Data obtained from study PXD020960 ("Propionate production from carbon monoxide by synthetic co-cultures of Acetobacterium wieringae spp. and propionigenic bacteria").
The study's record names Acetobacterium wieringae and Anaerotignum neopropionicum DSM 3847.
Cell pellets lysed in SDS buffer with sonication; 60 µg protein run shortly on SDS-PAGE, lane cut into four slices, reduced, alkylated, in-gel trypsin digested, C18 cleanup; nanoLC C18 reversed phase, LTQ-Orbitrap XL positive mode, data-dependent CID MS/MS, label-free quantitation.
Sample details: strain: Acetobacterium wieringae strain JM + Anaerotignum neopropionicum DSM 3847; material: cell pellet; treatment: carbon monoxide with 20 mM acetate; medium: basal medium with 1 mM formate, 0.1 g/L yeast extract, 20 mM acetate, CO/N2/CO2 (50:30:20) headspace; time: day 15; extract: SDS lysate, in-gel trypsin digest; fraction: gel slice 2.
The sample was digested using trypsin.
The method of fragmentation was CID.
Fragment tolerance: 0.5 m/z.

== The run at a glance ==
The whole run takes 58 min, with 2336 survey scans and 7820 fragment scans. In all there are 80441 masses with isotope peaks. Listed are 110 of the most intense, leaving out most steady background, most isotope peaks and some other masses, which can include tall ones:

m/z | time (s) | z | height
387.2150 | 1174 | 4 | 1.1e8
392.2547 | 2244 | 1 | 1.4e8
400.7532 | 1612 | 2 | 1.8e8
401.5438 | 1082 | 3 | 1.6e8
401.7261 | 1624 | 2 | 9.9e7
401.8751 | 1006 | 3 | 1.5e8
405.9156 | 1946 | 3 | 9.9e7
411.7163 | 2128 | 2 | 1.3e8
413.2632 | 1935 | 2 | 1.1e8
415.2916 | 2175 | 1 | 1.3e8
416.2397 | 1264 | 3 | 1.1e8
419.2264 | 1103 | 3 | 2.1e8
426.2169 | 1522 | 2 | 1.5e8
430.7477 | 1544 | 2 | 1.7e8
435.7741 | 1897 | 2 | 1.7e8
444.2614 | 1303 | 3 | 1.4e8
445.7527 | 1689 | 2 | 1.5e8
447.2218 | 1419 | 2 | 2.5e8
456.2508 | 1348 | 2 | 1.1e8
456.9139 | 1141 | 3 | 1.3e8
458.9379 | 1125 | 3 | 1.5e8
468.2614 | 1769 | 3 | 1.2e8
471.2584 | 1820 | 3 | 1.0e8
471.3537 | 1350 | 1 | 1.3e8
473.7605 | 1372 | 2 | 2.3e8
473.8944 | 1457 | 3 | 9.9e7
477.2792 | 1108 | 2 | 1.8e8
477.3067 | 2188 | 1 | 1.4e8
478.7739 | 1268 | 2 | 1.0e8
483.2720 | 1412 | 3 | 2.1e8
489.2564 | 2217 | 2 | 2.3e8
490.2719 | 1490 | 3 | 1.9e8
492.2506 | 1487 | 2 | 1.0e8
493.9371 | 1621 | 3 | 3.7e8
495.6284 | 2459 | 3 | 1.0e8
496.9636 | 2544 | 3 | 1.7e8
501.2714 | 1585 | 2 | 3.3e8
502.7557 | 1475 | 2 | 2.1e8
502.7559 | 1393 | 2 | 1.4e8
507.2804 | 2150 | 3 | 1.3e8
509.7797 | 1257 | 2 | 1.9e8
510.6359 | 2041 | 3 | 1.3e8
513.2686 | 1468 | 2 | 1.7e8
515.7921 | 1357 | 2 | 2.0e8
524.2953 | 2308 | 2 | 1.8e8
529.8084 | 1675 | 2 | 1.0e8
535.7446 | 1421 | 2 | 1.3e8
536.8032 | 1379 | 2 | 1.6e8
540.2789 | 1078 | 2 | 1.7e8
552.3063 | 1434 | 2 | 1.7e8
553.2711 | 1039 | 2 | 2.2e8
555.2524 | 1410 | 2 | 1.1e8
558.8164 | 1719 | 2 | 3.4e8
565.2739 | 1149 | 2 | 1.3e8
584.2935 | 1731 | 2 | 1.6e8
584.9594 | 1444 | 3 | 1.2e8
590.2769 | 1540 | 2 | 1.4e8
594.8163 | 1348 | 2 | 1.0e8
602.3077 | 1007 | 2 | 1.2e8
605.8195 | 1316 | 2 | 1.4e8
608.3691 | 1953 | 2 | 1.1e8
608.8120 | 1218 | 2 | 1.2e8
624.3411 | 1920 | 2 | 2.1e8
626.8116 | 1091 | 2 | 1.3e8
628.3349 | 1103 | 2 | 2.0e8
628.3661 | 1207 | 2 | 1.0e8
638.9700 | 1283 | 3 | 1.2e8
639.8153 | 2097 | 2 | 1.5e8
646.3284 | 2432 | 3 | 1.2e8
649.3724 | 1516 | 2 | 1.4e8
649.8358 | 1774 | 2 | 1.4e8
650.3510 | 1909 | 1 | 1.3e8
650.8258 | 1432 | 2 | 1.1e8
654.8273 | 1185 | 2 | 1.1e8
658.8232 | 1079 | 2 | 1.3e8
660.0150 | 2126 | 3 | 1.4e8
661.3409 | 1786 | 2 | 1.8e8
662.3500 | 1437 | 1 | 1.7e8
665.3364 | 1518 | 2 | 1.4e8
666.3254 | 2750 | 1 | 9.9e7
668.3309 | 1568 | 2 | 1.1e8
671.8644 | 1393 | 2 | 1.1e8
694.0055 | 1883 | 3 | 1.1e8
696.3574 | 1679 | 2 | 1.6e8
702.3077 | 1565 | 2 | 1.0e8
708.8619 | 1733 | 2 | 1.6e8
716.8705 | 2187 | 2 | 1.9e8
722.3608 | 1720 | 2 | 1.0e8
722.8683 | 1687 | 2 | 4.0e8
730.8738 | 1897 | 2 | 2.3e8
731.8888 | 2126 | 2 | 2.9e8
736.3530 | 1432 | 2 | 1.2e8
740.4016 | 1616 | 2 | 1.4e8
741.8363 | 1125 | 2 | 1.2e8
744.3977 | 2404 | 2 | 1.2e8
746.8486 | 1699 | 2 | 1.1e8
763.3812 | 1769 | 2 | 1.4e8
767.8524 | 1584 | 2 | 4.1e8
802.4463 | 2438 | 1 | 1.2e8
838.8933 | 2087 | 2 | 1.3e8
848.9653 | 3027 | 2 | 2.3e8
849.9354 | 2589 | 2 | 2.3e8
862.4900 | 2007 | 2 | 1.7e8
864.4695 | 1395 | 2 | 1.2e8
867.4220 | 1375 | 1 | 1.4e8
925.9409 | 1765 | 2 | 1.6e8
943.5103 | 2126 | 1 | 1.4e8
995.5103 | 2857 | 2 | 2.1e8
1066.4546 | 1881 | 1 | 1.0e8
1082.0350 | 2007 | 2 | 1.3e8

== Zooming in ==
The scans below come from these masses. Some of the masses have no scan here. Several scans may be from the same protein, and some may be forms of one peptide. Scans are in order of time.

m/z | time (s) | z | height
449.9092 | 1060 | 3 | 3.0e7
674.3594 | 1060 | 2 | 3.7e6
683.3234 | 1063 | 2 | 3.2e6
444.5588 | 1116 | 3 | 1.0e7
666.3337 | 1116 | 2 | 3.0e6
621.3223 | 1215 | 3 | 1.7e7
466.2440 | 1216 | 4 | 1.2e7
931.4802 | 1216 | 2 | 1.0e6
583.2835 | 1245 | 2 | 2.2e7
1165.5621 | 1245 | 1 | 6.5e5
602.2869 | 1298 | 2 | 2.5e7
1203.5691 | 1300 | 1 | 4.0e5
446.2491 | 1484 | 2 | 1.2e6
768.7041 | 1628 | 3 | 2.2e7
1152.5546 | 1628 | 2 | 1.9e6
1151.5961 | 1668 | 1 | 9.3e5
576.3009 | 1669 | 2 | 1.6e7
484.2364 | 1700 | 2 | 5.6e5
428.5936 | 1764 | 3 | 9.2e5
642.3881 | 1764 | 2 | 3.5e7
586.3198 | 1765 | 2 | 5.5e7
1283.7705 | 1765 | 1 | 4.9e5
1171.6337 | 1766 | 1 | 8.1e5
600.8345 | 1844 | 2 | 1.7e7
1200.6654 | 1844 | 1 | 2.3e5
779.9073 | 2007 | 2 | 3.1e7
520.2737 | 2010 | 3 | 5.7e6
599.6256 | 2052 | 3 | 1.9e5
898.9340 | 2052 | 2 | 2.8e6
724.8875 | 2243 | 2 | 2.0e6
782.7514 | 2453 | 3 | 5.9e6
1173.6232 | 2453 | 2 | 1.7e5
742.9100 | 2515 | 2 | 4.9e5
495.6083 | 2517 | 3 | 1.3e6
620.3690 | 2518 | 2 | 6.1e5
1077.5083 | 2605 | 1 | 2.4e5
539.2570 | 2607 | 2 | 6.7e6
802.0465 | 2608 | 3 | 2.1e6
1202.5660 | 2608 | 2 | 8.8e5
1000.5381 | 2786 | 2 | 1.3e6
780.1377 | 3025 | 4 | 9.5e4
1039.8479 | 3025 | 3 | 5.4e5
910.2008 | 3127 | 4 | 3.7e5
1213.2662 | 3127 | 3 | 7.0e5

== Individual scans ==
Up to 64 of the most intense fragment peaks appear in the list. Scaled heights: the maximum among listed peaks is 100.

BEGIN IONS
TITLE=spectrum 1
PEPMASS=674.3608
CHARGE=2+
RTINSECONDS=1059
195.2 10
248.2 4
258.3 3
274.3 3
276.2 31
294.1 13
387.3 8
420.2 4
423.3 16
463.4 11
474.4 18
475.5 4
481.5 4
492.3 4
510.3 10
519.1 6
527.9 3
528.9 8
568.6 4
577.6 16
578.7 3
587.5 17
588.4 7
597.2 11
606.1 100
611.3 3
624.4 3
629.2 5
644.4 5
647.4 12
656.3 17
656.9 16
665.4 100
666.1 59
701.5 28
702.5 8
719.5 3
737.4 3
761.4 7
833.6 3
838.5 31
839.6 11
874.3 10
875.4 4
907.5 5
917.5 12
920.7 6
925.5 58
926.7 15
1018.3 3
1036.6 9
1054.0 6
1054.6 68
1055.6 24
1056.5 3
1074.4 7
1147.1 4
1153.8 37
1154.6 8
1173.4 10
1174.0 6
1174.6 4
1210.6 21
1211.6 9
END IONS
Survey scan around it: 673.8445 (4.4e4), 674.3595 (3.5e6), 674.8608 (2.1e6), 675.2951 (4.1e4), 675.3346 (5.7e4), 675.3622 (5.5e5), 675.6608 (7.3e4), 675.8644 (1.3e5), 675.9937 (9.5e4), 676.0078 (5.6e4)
Identified fragments: y2 +VR (274.3), y3 +L (387.3), y4 +S (474.4), y5 +I (587.5), y6 +N (701.5), y7 +H (838.5), y8 +S (925.5), y8^2 (463.4), y9 +E (1054.6), y9^2 (527.9), y10 +V (1153.8), y10^2 (577.6), y11 +G (1210.6), y11^2 (606.1), b2 +HG (195.2), b3 +V (294.1), b4 +E (423.3), b5 +S (510.3), b6 +H (647.4), b7 +N (761.4), b8 +I (874.3), y8-H2O (907.5), y9-H2O (1036.6), b3-H2O (276.2), b5-H2O (492.3), precursor-H2O^2 (665.4), y4 isotope (475.5), y5 isotope (588.4), y6 isotope (702.5), y7 isotope (839.6), b8 isotope (875.4), y9 isotope (1055.6), y10 isotope (1154.6), y11 isotope (1211.6)
Putative IDs:
  HGVESHNISLVR (0.99)
Protein: 6,7-dimethyl-8-ribityllumazine synthase (ribH, A0A136WC17, Anaerotignum neopropionicum)

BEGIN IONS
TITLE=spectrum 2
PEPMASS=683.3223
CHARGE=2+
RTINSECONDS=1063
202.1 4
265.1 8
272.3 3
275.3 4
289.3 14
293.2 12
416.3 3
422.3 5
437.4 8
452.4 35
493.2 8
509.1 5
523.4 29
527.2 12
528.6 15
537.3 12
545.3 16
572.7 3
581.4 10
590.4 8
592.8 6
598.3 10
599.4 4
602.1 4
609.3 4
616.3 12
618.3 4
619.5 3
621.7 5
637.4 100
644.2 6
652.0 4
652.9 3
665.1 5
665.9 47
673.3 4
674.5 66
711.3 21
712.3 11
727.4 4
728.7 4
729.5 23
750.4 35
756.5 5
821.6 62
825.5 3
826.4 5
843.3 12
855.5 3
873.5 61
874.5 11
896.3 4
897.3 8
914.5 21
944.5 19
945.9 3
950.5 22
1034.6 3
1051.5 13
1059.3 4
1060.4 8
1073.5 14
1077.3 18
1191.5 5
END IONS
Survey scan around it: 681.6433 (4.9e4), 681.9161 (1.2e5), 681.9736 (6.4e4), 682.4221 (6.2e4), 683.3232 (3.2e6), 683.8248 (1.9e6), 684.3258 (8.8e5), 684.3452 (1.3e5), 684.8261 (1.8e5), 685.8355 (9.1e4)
Identified fragments: y2 +NR (289.3), y3 +Y (452.4), y4 +A (523.4), y5 +N (637.4), y6 +I (750.4), y7 +A (821.6), y8 +E (950.5), y9 +T (1051.5), y10^2 +Q (590.4), b4 (416.3), b5 +E (545.3), b6 +A (616.3), b7 +I (729.5), b9 +NA (914.5), b11 +YN (1191.5), y9-NH3 (1034.6), y10-H2O^2 (581.4), b5-H2O (527.2), b6-H2O (598.3), b7-H2O (711.3), b8-H2O (825.5), b8-NH3 (826.4), precursor-H2O^2 (674.5), b7-H2O isotope (712.3)
Putative IDs:
  ADQTEAINAYNR (0.99)
Protein: ABC transporter substrate-binding protein (braC_1, A0A1F2PI97, Acetobacterium wieringae)

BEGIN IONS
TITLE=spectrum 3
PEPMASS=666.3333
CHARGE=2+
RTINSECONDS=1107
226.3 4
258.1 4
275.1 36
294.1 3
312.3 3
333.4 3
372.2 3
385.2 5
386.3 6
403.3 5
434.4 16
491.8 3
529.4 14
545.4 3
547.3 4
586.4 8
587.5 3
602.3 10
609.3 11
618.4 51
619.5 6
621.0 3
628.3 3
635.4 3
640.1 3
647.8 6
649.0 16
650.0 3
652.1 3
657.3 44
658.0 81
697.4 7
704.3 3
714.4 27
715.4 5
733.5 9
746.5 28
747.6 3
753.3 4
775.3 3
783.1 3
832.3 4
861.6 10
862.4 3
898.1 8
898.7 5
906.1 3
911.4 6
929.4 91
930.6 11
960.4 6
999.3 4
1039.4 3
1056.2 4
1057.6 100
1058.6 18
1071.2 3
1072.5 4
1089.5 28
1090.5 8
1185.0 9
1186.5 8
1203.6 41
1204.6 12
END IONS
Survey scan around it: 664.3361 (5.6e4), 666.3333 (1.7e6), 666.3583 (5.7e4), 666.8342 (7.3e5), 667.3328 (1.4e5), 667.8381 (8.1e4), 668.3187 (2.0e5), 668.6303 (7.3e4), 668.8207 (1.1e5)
Identified fragments: y3 +GEK (333.4), y4 +T (434.4), y5 +I (547.3), y6 +A (618.4), y7 +D (733.5), y9 +PV (929.4), y10 +C(cam) (1089.5), y10^2 (545.4), y11 +N (1203.6), y11^2 (602.3), b3 +KNC(cam) (403.3), b6 +PVD (714.4), b9 +AIT (999.3), y2-H2O (258.1), y5-H2O (529.4), y9-H2O (911.4), y10-NH3 (1072.5), y11-NH3 (1186.5), b2-NH3 (226.3), b3-H2O (385.2), b3-NH3 (386.3), b6-NH3 (697.4), b10-NH3 (1039.4), precursor-H2O^2 (657.3), y6 isotope (619.5), y9 isotope (930.6), y10 isotope (1090.5), y11 isotope (1204.6)
Putative IDs:
  KNC(cam)PVDAITGEK (0.99)
Protein: NADH-quinone oxidoreductase subunit NuoF (FXB42_01830, A0A5D0WX77, Acetobacterium wieringae)

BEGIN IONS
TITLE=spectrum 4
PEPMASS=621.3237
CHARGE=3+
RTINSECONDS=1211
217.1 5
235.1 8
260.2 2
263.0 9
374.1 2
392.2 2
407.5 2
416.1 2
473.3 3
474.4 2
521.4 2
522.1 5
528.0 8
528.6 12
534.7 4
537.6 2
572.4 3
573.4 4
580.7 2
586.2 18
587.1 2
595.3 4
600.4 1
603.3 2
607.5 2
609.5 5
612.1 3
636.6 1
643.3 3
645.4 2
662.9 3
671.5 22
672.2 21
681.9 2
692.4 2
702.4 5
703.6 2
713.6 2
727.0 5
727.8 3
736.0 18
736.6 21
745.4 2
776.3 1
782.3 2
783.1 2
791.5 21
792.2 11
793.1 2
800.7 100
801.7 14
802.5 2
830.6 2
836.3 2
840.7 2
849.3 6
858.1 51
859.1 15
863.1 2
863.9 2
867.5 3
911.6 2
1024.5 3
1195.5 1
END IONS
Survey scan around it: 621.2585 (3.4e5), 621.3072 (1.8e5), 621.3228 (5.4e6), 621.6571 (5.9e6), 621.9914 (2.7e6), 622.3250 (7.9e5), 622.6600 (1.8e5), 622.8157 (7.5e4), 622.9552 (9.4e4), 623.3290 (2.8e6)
Identified fragments: y5 (573.4), y6 +E (702.4), y8^2 +DK (473.3), y10^2 +PK (586.2), y12^2 +GN (671.5), y13^2 +E (736.0), y14^2 +E (800.7), y15^2 +D (858.1), b2 +FD (263.0), b6 (692.4), y13-H2O^2 (727.0), y14-H2O^2 (791.5), a2 (235.1)
Putative IDs:
  FDEEGNPKDKEVTIIK (0.99)
Protein: ABC transporter substrate-binding protein (braC_1, A0A1F2PI97, Acetobacterium wieringae)

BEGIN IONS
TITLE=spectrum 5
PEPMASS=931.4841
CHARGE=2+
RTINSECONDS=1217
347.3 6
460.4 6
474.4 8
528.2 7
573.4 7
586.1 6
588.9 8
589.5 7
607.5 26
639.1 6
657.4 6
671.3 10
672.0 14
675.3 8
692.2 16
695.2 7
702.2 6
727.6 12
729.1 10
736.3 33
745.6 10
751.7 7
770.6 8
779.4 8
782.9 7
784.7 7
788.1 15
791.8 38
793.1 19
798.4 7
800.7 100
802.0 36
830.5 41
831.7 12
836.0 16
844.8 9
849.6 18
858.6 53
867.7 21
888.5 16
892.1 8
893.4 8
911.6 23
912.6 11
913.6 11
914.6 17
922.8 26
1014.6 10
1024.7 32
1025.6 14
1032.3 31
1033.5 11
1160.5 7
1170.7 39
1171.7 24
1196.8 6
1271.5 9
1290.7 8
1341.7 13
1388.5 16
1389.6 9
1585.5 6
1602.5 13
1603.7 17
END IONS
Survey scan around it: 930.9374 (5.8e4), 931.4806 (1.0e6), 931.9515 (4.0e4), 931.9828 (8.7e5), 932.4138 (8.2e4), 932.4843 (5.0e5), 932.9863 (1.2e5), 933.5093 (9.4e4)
Same neutral mass as scan 4, at another charge and at about the same time. Shared peaks include that scan's b6, y5, y6, y10^2, y12^2 and y14^2.
Identified fragments: y4 (474.4), y5 +V (573.4), y6 +E (702.2), y7 +K (830.5), y10 +PKD (1170.7), y10^2 (586.1), y12 +GN (1341.7), y12^2 (671.3), y14^2 +EE (800.7), b6 (692.2), b9 +PKD (1032.3), b10 +K (1160.5), b12 +EV (1388.5), b14 +TI (1602.5), b14^2 (802.0), b6-NH3 (675.3), b11-H2O (1271.5), b14-NH3 (1585.5), y13^2 or b13-H2O^2 (736.3), y7 isotope (831.7), y10 isotope (1171.7), b12 isotope (1389.6)
Putative IDs:
  FDEEGNPKDKEVTIIK (0.99)
Protein: ABC transporter substrate-binding protein (braC_1, A0A1F2PI97, Acetobacterium wieringae)

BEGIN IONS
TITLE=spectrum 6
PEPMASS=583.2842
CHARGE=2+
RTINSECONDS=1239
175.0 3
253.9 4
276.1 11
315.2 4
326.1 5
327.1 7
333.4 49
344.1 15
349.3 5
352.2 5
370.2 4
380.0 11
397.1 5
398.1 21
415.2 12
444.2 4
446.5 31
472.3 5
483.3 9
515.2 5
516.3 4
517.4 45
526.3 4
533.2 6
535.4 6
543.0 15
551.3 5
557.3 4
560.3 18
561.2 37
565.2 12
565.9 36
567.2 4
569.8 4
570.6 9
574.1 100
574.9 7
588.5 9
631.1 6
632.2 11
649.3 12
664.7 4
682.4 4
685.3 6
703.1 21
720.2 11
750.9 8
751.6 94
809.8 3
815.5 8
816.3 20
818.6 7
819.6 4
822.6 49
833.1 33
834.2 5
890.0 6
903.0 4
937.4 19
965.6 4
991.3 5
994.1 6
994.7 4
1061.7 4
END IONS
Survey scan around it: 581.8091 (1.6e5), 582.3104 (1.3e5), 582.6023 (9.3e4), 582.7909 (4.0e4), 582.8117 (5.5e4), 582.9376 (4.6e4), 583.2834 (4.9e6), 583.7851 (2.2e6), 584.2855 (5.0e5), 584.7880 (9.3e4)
Identified fragments: y1 +R (175.0), y2 +T (276.1), y3 +G (333.4), y4 +L (446.5), y5 +A (517.4), y6 +A (588.5), y7 +Y (751.6), y8 +A (822.6), y9 +D (937.4), y11^2 +GG (526.3), b4 (344.1), b5 +A (415.2), b7 +YA (649.3), b8 +A (720.2), b11 +LGT (991.3), y3-H2O (315.2), b4-H2O (326.1), b4-NH3 (327.1), b5-H2O (397.1), b5-NH3 (398.1), b6-H2O (560.3), b6-NH3 (561.2), b7-H2O (631.1), b7-NH3 (632.2), b9-H2O (815.5), b9-NH3 (816.3), precursor-H2O^2 (574.1)
Putative IDs:
  NGGDAYAALGTR (0.99)
Protein: NADH-quinone oxidoreductase subunit NuoF (FXB42_01830, A0A5D0WX77, Acetobacterium wieringae)

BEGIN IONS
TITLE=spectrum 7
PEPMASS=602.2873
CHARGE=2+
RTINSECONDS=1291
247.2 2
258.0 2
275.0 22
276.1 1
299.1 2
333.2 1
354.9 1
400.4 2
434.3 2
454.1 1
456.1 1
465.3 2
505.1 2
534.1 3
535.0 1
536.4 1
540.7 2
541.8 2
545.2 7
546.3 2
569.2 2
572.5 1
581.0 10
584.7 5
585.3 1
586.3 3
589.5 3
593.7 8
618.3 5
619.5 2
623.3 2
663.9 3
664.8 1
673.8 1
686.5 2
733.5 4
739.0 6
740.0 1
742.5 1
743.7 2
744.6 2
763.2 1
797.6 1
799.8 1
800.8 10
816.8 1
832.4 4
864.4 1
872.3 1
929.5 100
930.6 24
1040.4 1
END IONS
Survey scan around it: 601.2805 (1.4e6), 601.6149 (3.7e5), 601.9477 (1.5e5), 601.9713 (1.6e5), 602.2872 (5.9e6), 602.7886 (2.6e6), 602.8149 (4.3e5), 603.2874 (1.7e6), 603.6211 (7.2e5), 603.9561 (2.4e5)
Relative to scan 3, this peptide measures about 128.09 Da lighter. The peaks in common include that scan's y6, y7, y9 and y10^2. Moved by the same mass: that scan's b3 to 275.0 (b2 here), b6 to 586.3 (b5 here).
Identified fragments: y6 (618.3), y7 +D (733.5), y8 +V (832.4), y9 +P (929.5), y10^2 +C(cam) (545.2), b2 +NC(cam) (275.0), b5 +PVD (586.3), y9 isotope (930.6)
Putative IDs:
  NC(cam)PVDAITGEK (0.99)
Protein: NADH-quinone oxidoreductase subunit NuoF (FXB42_01830, A0A5D0WX77, Acetobacterium wieringae)

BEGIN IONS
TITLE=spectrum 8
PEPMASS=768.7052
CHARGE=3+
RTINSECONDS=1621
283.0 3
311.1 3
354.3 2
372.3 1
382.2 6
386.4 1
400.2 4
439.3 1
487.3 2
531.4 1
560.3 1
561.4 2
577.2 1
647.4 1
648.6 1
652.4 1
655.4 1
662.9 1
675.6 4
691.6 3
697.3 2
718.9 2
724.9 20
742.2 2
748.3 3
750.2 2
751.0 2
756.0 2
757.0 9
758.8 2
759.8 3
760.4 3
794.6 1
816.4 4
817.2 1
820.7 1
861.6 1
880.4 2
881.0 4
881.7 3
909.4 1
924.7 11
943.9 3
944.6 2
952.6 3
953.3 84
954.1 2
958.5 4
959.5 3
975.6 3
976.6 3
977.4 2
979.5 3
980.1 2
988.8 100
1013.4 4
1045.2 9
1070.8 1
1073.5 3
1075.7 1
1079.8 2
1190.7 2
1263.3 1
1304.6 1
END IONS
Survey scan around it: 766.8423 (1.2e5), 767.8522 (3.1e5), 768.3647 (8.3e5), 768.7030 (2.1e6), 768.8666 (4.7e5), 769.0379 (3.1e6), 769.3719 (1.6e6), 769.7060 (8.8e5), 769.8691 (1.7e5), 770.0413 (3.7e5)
Identified fragments: y15^2 (816.4), y16^2 +E (881.0), y17^2 +S (924.7), y18^2 +G (953.3), y19^2 +A (988.8), y20^2 +I (1045.2), y20^3 (697.3), b5 (400.2), b9 (760.4), b22^2 (1079.8), y18-H2O^2 (943.9), y19-H2O^2 (979.5), y21-H2O^3 (724.9), b4-H2O (311.1), b5-H2O (382.2)
Putative IDs:
  GGTIAGSESYGTADKDFSAQLTK (0.99)
Protein: ABC transporter substrate-binding protein (braC_1, A0A1F2PI97, Acetobacterium wieringae)

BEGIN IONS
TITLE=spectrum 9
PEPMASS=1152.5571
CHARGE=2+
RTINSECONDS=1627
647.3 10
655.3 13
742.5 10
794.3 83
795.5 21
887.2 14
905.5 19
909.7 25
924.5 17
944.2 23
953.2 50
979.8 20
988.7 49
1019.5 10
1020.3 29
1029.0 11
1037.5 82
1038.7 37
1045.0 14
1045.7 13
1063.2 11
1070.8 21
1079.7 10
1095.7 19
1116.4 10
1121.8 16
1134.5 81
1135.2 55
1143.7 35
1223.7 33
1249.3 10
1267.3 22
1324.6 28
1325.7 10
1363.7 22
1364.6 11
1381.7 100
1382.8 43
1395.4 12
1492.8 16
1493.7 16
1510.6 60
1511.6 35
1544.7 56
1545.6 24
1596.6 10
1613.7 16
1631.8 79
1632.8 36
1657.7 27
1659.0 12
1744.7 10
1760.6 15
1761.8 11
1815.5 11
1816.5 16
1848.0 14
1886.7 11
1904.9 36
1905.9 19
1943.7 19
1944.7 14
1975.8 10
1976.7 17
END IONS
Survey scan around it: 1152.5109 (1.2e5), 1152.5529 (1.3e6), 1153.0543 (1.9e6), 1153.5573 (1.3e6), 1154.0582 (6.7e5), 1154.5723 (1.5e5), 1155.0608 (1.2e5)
Same neutral mass as scan 8, in a different charge state and at about the same time. The peaks in common include that scan's b22^2, y17^2, y18^2, y19^2 and y20^2.
Identified fragments: y6 (647.3), y7 +F (794.3), y9 +KD (1037.5), y11 +AD (1223.7), y12 +T (1324.6), y13 +G (1381.7), y14 +Y (1544.7), y15 +S (1631.8), y17^2 +SE (924.5), y18 +G (1904.9), y18^2 (953.2), y19 +A (1975.8), y19^2 (988.7), y20^2 +I (1045.0), y21^2 +T (1095.7), b16 (1510.6), b17 +F (1657.7), b18 +S (1744.7), b20 +AQ (1943.7), b21^2 +L (1029.0), b22^2 +T (1079.7), y9-H2O (1019.5), y13-H2O (1363.7), y15-H2O (1613.7), b8-H2O (655.3), b13-H2O (1134.5), precursor-H2O^2 (1143.7), y9 isotope (1038.7), y12 isotope (1325.7), y13 isotope (1382.8), b16 isotope (1511.6), y14 isotope (1545.6), y15 isotope (1632.8), y18 isotope (1905.9), b20 isotope (1944.7)
Putative IDs:
  GGTIAGSESYGTADKDFSAQLTK (0.99)
Protein: ABC transporter substrate-binding protein (braC_1, A0A1F2PI97, Acetobacterium wieringae)

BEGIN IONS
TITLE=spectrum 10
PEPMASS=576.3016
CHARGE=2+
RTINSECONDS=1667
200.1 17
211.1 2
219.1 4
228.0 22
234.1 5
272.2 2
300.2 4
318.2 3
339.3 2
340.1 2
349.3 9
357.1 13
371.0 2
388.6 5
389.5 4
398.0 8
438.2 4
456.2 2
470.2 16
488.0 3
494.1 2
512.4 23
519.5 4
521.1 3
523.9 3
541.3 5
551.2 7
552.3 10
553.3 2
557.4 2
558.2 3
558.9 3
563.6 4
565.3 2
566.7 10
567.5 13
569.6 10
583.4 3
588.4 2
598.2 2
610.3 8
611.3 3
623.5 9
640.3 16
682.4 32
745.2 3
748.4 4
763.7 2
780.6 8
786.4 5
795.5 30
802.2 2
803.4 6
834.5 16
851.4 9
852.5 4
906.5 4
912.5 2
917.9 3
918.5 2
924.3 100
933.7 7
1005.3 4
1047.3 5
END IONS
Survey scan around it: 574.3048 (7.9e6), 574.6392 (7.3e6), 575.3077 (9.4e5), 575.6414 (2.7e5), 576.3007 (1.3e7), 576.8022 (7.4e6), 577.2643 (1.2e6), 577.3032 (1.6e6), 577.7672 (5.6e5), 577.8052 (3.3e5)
Identified fragments: y2 +SK (234.1), y3 +D (349.3), y4 +Y (512.4), y5 +A (583.4), y6 +V (682.4), y7 +L (795.5), y8 +E (924.3), y9^2 +I (519.5), b2 +NI (228.0), b3 +E (357.1), b4 +L (470.2), b6 +VA (640.3), b7 +Y (803.4), b8 +D (918.5), b9 +S (1005.3), y4-H2O (494.1), y8-H2O (906.5), b2-NH3 (211.1), b3-NH3 (340.1), b5-H2O (551.2), b5-NH3 (552.3), b6-NH3 (623.5), b7-NH3 (786.4), a2 (200.1), a5 (541.3), precursor-H2O^2 (567.5), b5-NH3 isotope (553.3)
Putative IDs:
  NIELVAYDSK (0.99)
Protein: ABC transporter substrate-binding protein (braC_1, A0A1F2PI97, Acetobacterium wieringae)

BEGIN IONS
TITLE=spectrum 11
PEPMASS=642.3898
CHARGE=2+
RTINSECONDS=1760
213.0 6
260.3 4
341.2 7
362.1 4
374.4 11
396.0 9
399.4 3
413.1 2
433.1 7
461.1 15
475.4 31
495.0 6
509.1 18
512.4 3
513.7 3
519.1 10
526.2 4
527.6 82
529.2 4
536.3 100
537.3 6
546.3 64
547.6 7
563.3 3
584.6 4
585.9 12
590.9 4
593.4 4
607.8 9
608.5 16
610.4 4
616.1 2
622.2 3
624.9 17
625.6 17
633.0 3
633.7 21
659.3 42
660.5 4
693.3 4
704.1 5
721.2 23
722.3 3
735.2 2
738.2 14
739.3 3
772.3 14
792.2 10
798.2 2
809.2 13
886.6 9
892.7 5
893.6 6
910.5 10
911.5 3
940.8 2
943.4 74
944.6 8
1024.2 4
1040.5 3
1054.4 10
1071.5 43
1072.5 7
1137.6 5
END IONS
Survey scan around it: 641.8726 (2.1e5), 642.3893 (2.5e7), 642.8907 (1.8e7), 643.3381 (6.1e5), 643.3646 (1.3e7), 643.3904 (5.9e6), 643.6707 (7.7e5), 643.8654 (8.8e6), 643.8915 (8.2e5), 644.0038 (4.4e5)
Identified fragments: y2 +LK (260.3), y3 +N (374.4), y4 +T (475.4), y5 +A (546.3), y6 +I (659.3), y7 +L (772.3), y8 +N (886.6), y9 +G (943.4), y10 +Q (1071.5), y10^2 (536.3), y11^2 +V (585.9), b2 +LV (213.0), b3 +Q (341.2), b5 +GN (512.4), b7 +LI (738.2), b8 +A (809.2), b9 +T (910.5), b11 +NL (1137.6), y5-NH3 (529.2), y10-NH3 (1054.4), b7-NH3 (721.2), precursor-H2O^2 (633.7), b7-NH3 isotope (722.3), b7 isotope (739.3), b9 isotope (911.5), y9 isotope (944.6), y10 isotope (1072.5)
Putative IDs:
  LVQGNLIATNLK (0.99)
Protein: 6,7-dimethyl-8-ribityllumazine synthase (ribH, A0A136WC17, Anaerotignum neopropionicum)

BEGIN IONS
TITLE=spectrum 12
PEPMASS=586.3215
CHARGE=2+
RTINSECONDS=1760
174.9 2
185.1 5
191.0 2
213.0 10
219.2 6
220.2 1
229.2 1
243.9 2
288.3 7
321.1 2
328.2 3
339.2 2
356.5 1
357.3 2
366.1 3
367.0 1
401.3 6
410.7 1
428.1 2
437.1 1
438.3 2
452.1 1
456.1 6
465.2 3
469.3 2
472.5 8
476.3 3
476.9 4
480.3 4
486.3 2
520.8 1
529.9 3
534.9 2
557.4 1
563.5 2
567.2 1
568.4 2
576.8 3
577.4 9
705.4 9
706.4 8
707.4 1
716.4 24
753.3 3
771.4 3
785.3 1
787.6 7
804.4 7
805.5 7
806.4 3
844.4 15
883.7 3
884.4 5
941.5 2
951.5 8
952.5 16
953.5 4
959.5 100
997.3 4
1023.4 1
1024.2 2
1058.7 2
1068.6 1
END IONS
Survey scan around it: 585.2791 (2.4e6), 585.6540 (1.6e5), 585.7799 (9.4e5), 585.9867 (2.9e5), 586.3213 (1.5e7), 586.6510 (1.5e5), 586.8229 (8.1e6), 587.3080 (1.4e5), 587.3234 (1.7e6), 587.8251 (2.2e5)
Identified fragments: y2 +LR (288.3), y3 +L (401.3), y4 +A (472.5), y6 +ED (716.4), y7 +A (787.6), y8 +G (844.4), y9 +D (959.5), y9^2 (480.3), y10^2 +V (529.9), b2 +LV (213.0), b3 +D (328.2), b5 +GA (456.1), b8 +EDA (771.4), b9 +L (884.4), b8-H2O (753.3), a2 (185.1), a4 (357.3), precursor-H2O^2 (577.4)
Putative IDs:
  LVDGAEDALLR (0.99)
Protein: 6,7-dimethyl-8-ribityllumazine synthase (ribH, A0A136WC17, Anaerotignum neopropionicum)

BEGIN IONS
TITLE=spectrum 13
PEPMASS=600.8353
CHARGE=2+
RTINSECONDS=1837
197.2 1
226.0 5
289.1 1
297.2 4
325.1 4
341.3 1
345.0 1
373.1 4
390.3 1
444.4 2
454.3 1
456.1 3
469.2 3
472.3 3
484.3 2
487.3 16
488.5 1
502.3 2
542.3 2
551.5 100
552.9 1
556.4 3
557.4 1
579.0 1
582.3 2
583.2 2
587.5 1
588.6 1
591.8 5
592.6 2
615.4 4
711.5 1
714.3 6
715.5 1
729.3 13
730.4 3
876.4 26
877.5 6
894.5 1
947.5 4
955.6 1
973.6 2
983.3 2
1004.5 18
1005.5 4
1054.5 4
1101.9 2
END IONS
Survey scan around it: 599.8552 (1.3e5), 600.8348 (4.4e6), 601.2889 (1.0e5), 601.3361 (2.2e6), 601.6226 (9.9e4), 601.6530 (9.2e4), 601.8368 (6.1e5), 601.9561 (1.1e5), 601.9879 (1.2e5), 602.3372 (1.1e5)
Identified fragments: y5 (487.3), y7 +EI (729.3), y8 +F (876.4), y9 +A (947.5), y10 +G (1004.5), y11^2 +P (551.5), b4 (325.1), b5 +F (472.3), b7 +EI (714.3), b11 (1054.5), y4-NH3 (373.1), y5-H2O (469.2), y11-H2O^2 (542.3), a3 (226.0), a4 (297.2), precursor-H2O^2 (591.8), y5 isotope (488.5), b7 isotope (715.5), y7 isotope (730.4), y8 isotope (877.5), y10 isotope (1005.5)
Putative IDs:
  VPGAFEIPTAAK (0.99)
Protein: 6,7-dimethyl-8-ribityllumazine synthase (ribH, A0A136WC17, Anaerotignum neopropionicum)

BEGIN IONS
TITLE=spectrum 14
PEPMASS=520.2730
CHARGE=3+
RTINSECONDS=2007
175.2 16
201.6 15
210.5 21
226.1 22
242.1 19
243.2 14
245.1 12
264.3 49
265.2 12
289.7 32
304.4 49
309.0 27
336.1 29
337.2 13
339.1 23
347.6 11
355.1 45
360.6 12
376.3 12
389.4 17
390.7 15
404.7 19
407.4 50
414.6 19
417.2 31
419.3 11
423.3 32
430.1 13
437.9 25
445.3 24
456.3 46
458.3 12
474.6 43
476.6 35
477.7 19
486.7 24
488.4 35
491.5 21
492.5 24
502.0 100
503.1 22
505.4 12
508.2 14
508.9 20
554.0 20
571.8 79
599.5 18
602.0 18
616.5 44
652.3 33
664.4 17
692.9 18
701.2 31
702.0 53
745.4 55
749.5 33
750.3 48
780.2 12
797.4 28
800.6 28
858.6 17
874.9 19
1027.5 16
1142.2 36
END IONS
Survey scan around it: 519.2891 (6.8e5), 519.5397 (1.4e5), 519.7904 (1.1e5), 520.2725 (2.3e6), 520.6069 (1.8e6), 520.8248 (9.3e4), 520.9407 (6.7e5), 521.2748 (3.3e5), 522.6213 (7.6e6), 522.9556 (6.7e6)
Identified fragments: y1 +R (175.2), y2 +E (304.4), y3 +I (417.2), y4 +A (488.4), y5 +Q (616.5), y6 +E (745.4), y7 +I (858.6), y8^2 +N (486.7), y10^2 +TE (602.0), y11^2 +T (652.3), y12^2 +V (702.0), b5 (458.3), b7 +EN (701.2), b11^2 (571.8), b4-H2O (339.1), b13^2 or y12-H2O^2 (692.9)
Putative IDs:
  GVVTTENIEQAIER (0.99)
Protein: 6,7-dimethyl-8-ribityllumazine synthase (ribH, A0A136WC17, Anaerotignum neopropionicum)

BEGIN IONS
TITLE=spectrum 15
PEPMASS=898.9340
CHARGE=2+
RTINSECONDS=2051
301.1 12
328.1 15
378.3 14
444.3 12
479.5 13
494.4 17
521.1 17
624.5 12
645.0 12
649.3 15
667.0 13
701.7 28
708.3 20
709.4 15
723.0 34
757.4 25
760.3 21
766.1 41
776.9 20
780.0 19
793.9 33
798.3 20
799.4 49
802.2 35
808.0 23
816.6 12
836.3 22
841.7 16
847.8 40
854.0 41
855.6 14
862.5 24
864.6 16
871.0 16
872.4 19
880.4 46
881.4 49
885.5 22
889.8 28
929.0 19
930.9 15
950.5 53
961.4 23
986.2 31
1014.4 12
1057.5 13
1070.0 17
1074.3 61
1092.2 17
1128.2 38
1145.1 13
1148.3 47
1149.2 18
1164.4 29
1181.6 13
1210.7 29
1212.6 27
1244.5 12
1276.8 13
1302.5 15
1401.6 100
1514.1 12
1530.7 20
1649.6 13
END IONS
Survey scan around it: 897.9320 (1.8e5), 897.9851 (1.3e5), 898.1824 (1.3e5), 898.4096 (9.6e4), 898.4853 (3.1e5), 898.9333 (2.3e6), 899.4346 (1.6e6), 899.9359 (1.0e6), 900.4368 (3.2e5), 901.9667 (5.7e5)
Identified fragments: y6 (723.0), y7 +I (836.3), y8 +N (950.5), y10 +PT (1148.3), y11 +K (1276.8), b4 (521.1), b5 +K (649.3), b8 +PTN (961.4), b9 +I (1074.3), b11 +NN (1302.5), b12 +V (1401.6), b13 +E (1530.7), b13^2 (766.1), b14^2 +T (816.6), b9-NH3 (1057.5), precursor-H2O^2 (889.8), y10 isotope (1149.2)
Putative IDs:
  GYWNKPTNINNVETF (0.99)
Protein: NADH-quinone oxidoreductase subunit NuoF (FXB42_01830, A0A5D0WX77, Acetobacterium wieringae)

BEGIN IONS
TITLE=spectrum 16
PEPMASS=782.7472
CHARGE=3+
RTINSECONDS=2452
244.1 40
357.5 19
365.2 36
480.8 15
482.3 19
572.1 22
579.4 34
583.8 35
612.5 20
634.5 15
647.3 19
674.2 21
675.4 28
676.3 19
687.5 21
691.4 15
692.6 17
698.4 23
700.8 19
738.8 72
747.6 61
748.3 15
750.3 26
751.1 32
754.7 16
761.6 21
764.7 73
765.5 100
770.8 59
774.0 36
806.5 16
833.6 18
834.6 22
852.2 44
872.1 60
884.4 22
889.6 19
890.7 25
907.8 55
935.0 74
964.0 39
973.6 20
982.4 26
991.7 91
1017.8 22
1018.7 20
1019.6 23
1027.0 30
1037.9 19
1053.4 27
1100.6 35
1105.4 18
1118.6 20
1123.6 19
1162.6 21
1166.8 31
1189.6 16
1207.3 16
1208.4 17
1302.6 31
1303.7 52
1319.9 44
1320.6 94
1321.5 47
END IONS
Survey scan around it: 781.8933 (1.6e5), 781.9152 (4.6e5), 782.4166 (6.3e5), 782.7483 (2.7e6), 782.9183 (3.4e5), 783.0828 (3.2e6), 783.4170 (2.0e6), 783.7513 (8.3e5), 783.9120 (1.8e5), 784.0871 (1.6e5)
Identified fragments: y3 +AM(ox)K (365.2), y5 +TL (579.4), y7 +GE (765.5), y8 +S (852.2), y11 +GTL (1123.6), y13^2 +IG (647.3), b10 (1053.4), b11 +I (1166.8), b11^2 (583.8), b12^2 +G (612.5), b18^2 (884.4), b19^2 +T (935.0), b20^2 +L (991.7), b21^2 +A (1027.0), b22^2 +M(ox) (1100.6), b14^2 or y6-NH3 (691.4), b15^2 or y7-NH3 (748.3)
Putative IDs:
  LRDQDGVVAVIGGTLSGETLAM(ox)K (0.99)
Protein: ABC transporter substrate-binding protein (braC_1, A0A1F2PI97, Acetobacterium wieringae)

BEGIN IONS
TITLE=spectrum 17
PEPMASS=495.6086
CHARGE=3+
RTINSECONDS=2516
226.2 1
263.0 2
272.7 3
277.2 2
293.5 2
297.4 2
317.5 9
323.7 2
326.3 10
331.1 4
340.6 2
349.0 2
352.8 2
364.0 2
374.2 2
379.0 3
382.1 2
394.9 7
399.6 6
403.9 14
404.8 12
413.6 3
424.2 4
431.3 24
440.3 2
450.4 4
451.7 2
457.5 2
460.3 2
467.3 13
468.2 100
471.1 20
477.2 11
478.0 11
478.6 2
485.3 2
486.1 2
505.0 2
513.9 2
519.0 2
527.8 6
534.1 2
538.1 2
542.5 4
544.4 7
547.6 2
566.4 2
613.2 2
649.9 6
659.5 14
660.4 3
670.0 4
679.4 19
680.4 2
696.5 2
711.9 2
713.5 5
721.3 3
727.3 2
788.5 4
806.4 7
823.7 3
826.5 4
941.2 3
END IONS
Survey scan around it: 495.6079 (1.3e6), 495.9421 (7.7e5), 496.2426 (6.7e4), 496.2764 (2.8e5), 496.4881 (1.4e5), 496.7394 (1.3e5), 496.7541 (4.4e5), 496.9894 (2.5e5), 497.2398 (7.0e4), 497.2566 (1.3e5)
Identified fragments: y5 (431.3), y6 +I (544.4), y6^2 (272.7), y7 +D (659.5), y8 +F (806.4), y8^2 (403.9), y9^2 +I (460.3), b4 (467.3), b5 +V (566.4), b6 +I (679.4), b7 +F (826.5), b8^2 +D (471.1), b9^2 +I (527.8), b13^2 (670.0), y8-H2O (788.5), y7 isotope (660.4), b6 isotope (680.4)
Putative IDs:
  TLHDVIFDIGGGIK (0.99)
Protein: NADH-quinone oxidoreductase subunit NuoF (FXB42_01830, A0A5D0WX77, Acetobacterium wieringae)

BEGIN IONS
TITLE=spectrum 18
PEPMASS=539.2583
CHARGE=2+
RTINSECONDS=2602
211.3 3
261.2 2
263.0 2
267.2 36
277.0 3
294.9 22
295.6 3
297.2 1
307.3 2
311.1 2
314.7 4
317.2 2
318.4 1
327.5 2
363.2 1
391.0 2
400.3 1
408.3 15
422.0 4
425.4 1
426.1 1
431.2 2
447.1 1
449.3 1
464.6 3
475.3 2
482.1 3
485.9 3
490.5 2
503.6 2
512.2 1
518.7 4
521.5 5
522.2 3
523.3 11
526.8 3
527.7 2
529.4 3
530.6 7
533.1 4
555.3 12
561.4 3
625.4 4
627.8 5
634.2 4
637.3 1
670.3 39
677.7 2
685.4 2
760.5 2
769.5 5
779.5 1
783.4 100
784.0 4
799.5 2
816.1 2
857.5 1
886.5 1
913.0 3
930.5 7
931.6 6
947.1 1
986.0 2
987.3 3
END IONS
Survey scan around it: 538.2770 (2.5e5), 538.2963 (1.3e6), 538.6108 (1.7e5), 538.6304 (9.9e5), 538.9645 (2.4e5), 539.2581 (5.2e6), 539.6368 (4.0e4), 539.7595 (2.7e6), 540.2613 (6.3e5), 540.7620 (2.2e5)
Identified fragments: y4 (555.3), y5 +D (670.3), y6 +L (783.4), y7 +F (930.5), b4 (523.3), a2 (267.2), y3 or b3 (408.3)
Putative IDs:
  FFLDFTC(cam)K (0.99)
Protein: NADH-quinone oxidoreductase subunit NuoF (FXB42_01830, A0A5D0WX77, Acetobacterium wieringae)

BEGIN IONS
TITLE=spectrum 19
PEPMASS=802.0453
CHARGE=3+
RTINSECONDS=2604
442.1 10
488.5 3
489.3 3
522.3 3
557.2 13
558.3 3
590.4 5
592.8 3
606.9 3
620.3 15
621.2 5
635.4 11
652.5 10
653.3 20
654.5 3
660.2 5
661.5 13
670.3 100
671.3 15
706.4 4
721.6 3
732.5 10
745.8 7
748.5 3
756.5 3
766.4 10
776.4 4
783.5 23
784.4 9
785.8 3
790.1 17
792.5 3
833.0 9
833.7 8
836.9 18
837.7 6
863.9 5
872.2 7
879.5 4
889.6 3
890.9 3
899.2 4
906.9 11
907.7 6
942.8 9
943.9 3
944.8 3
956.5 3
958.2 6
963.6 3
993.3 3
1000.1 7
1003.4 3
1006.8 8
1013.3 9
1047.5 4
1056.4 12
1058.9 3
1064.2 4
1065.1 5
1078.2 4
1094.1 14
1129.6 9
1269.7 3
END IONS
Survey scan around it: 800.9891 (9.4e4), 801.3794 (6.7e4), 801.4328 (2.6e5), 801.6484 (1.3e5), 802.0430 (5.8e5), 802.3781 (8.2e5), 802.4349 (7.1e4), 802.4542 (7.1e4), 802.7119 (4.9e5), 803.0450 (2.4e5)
Identified fragments: y5 (489.3), y6 +T (590.4), y7 +A (661.5), y8 +A (732.5), y9 +F (879.5), b11 (1269.7), b11^2 (635.4), b13^2 +AA (706.4), b15^2 +NF (836.9), b21^2 (1094.1), b22^2 +A (1129.6), y17-H2O^2 (833.0), b20-H2O^2 (1056.4), b8 or y20^2 (1013.3)
Putative IDs:
  AC(cam)FLDDYQGQAAANFAATTLGAK (0.90)
Protein: ABC transporter substrate-binding protein (braC_1, A0A1F2PI97, Acetobacterium wieringae)

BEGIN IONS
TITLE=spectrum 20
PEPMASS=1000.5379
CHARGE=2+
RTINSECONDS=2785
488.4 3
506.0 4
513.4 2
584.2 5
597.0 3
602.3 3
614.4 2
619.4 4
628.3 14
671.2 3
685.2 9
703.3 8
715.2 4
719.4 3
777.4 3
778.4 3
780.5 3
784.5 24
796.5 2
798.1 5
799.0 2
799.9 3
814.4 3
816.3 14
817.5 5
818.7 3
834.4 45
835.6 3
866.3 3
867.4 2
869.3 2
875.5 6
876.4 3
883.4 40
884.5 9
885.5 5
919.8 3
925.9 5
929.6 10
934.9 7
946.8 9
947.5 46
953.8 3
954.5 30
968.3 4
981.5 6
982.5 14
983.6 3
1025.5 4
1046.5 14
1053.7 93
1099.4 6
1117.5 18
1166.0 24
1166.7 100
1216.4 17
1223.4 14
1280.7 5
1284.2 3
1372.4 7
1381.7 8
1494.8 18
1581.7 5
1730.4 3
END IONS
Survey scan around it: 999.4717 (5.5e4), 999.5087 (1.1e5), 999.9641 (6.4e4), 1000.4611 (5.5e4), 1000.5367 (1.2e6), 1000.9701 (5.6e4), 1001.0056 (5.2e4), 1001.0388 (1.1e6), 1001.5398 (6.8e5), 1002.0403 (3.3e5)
Against scan 16, the neutral mass is about 346.16 Da lighter. Recurring here: that scan's b10 and b11. Moved by the same mass: scan 16's y11 to 777.4 (y8 here).
Identified fragments: y6 (619.4), y8 +GT (777.4), y9 +G (834.4), y10 +I (947.5), y11 +V (1046.5), y12 +A (1117.5), y13 +V (1216.4), b4 (513.4), b5 +D (628.3), b6 +G (685.2), b7 +V (784.5), b8 +V (883.4), b9 +A (954.5), b10 +V (1053.7), b11 +I (1166.7), b12 +G (1223.4), b13 +G (1280.7), b14 +T (1381.7), b15 +L (1494.8), b16 +S (1581.7), y7-NH3 (703.3), y9-H2O (816.3), b8-NH3 (866.3), a10 (1025.5), b8 isotope (884.5)
Putative IDs:
  LRDQDGVVAVIGGTLSGETL (0.99)
Protein: ABC transporter substrate-binding protein (braC_1, A0A1F2PI97, Acetobacterium wieringae)

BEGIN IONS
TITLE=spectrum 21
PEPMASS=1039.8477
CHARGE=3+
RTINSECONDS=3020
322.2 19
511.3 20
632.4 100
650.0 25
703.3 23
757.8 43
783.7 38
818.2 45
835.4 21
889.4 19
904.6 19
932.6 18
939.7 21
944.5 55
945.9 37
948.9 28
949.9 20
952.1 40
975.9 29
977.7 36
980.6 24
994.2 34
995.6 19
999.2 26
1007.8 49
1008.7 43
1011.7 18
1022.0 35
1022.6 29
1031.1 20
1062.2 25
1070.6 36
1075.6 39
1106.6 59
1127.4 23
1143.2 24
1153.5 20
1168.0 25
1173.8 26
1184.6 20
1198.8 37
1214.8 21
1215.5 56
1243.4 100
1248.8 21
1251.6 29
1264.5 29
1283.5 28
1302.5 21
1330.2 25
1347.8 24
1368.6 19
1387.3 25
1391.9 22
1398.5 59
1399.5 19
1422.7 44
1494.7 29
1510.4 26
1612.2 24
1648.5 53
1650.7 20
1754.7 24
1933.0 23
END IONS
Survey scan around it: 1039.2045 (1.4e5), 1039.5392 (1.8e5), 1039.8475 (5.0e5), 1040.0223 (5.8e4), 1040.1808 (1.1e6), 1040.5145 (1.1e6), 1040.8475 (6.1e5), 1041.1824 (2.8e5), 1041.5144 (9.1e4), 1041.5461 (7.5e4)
Identified fragments: y2 +FR (322.2), y5 +PNV (632.4), y6 +A (703.3), y7 +D (818.2), y18^2 (952.1), y21^2 +PVL (1106.6), y25^2 (1330.2), b11 (1215.5), b12 +S (1302.5), b24^2 (1243.4), b27^2 +PNV (1398.5), b8-NH3 (889.4), b19-H2O^2 (977.7)
Putative IDs:
  DIMVSDNMPVLSPTATAVEVTQDAPNVFR (0.90)
Protein: ABC transporter substrate-binding protein (braC_1, A0A1F2PI97, Acetobacterium wieringae)

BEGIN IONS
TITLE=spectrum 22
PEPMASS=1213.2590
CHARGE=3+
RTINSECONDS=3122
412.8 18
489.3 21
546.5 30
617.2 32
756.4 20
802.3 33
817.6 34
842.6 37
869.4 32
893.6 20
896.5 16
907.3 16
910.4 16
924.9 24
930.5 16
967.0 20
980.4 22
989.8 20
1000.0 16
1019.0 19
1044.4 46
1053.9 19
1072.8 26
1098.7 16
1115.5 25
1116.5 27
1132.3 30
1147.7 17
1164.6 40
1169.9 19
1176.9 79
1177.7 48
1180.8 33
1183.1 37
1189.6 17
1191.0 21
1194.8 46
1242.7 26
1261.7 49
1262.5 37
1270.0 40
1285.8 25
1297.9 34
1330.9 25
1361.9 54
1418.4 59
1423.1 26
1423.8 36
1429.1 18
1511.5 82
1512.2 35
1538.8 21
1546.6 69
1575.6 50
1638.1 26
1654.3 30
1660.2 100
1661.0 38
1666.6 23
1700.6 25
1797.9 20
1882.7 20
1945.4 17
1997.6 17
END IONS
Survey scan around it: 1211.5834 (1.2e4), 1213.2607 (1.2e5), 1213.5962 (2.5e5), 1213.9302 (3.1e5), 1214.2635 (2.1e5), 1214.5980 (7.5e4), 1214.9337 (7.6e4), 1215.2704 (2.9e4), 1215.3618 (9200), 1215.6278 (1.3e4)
Identified fragments: y5 (489.3), y7 +AG (617.2), y9 +NA (802.3), y11 +EI (1044.4), y12 +A (1115.5), y14 +AV (1285.8), y25^2 (1189.6), y35^2 (1661.0), b12 (1147.7), b14 +IY (1423.8), b24^2 (1176.9), b26^2 +AV (1261.7), b27^2 +A (1297.9), b28^2 +E (1361.9), b29^2 +I (1418.4), b31^2 +NA (1511.5), b32^2 +A (1546.6), b35^2 +GGI (1660.2), y33^2 or b33^2 (1575.6)
Putative IDs:
  LGFIGPM(ox)TGDAAIYGSSAEEGAQLAVAEINAAGGIDGK (0.90)
Protein: ABC transporter substrate-binding protein (braC_1, A0A1F2PI97, Acetobacterium wieringae)

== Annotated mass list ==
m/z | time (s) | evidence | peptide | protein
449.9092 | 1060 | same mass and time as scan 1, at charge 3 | HGVESHNISLVR | ribH
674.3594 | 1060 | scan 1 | HGVESHNISLVR | ribH
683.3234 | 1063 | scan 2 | ADQTEAINAYNR | ABC transporter substrate-binding protein (A0A1F2PI97)
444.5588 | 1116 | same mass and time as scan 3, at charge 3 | KNC(cam)PVDAITGEK | NADH-quinone oxidoreductase subunit NuoF (A0A5D0WX77)
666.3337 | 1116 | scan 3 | KNC(cam)PVDAITGEK | NADH-quinone oxidoreductase subunit NuoF (A0A5D0WX77)
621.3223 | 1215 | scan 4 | FDEEGNPKDKEVTIIK | ABC transporter substrate-binding protein (A0A1F2PI97)
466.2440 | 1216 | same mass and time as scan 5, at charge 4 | FDEEGNPKDKEVTIIK | ABC transporter substrate-binding protein (A0A1F2PI97)
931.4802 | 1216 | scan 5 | FDEEGNPKDKEVTIIK | ABC transporter substrate-binding protein (A0A1F2PI97)
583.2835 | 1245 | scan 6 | NGGDAYAALGTR | NADH-quinone oxidoreductase subunit NuoF (A0A5D0WX77)
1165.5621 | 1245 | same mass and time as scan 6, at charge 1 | NGGDAYAALGTR | NADH-quinone oxidoreductase subunit NuoF (A0A5D0WX77)
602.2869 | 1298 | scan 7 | NC(cam)PVDAITGEK | NADH-quinone oxidoreductase subunit NuoF (A0A5D0WX77)
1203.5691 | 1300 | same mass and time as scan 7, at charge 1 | NC(cam)PVDAITGEK | NADH-quinone oxidoreductase subunit NuoF (A0A5D0WX77)
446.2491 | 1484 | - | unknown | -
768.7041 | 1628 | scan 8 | GGTIAGSESYGTADKDFSAQLTK | ABC transporter substrate-binding protein (A0A1F2PI97)
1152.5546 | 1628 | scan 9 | GGTIAGSESYGTADKDFSAQLTK | ABC transporter substrate-binding protein (A0A1F2PI97)
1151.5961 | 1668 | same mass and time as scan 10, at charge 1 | NIELVAYDSK | ABC transporter substrate-binding protein (A0A1F2PI97)
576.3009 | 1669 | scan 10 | NIELVAYDSK | ABC transporter substrate-binding protein (A0A1F2PI97)
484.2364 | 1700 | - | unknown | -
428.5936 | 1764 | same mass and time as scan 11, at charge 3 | LVQGNLIATNLK | ribH
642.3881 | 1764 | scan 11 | LVQGNLIATNLK | ribH
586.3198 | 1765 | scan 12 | LVDGAEDALLR | ribH
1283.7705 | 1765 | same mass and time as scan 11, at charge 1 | LVQGNLIATNLK | ribH
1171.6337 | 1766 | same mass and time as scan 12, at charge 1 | LVDGAEDALLR | ribH
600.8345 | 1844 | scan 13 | VPGAFEIPTAAK | ribH
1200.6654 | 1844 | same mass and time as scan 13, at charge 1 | VPGAFEIPTAAK | ribH
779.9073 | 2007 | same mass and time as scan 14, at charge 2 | GVVTTENIEQAIER | ribH
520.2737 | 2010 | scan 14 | GVVTTENIEQAIER | ribH
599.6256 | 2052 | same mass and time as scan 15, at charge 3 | GYWNKPTNINNVETF | NADH-quinone oxidoreductase subunit NuoF (A0A5D0WX77)
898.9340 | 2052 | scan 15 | GYWNKPTNINNVETF | NADH-quinone oxidoreductase subunit NuoF (A0A5D0WX77)
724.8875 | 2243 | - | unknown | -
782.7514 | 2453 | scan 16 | LRDQDGVVAVIGGTLSGETLAM(ox)K | ABC transporter substrate-binding protein (A0A1F2PI97)
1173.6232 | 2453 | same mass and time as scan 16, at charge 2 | LRDQDGVVAVIGGTLSGETLAM(ox)K | ABC transporter substrate-binding protein (A0A1F2PI97)
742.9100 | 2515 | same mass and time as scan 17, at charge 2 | TLHDVIFDIGGGIK | NADH-quinone oxidoreductase subunit NuoF (A0A5D0WX77)
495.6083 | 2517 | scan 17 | TLHDVIFDIGGGIK | NADH-quinone oxidoreductase subunit NuoF (A0A5D0WX77)
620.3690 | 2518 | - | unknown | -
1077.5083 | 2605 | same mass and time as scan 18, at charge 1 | FFLDFTC(cam)K | NADH-quinone oxidoreductase subunit NuoF (A0A5D0WX77)
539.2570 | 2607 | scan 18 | FFLDFTC(cam)K | NADH-quinone oxidoreductase subunit NuoF (A0A5D0WX77)
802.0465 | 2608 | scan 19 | AC(cam)FLDDYQGQAAANFAATTLGAK | ABC transporter substrate-binding protein (A0A1F2PI97)
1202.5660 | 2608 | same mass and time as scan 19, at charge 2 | AC(cam)FLDDYQGQAAANFAATTLGAK | ABC transporter substrate-binding protein (A0A1F2PI97)
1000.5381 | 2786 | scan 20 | LRDQDGVVAVIGGTLSGETL | ABC transporter substrate-binding protein (A0A1F2PI97)
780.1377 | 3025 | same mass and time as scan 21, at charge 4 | DIMVSDNMPVLSPTATAVEVTQDAPNVFR | ABC transporter substrate-binding protein (A0A1F2PI97)
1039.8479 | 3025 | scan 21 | DIMVSDNMPVLSPTATAVEVTQDAPNVFR | ABC transporter substrate-binding protein (A0A1F2PI97)
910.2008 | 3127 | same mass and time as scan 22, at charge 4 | LGFIGPM(ox)TGDAAIYGSSAEEGAQLAVAEINAAGGIDGK | ABC transporter substrate-binding protein (A0A1F2PI97)
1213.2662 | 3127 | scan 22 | LGFIGPM(ox)TGDAAIYGSSAEEGAQLAVAEINAAGGIDGK | ABC transporter substrate-binding protein (A0A1F2PI97)

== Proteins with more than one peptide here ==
- Scans 1, 11, 12, 13 and 14: 5 peptides of 6,7-dimethyl-8-ribityllumazine synthase (ribH, A0A136WC17, Anaerotignum neopropionicum). These scans cover residues 3-14, 30-64 and 114-127 of its 158 residues.
- Scans 2, 4, 5, 8, 9, 10, 16, 19, 20, 21 and 22: 9 peptides of ABC transporter substrate-binding protein (braC_1, A0A1F2PI97, Acetobacterium wieringae). These scans cover residues 36-170, 198-220 and 351-366 of its 381 residues.
- Scans 3, 6, 7, 15, 17 and 18: 6 peptides of NADH-quinone oxidoreductase subunit NuoF (FXB42_01830, A0A5D0WX77, Acetobacterium wieringae). These scans cover residues 298-312, 321-332, 359-372, 431-438 and 543-554 of its 583 residues.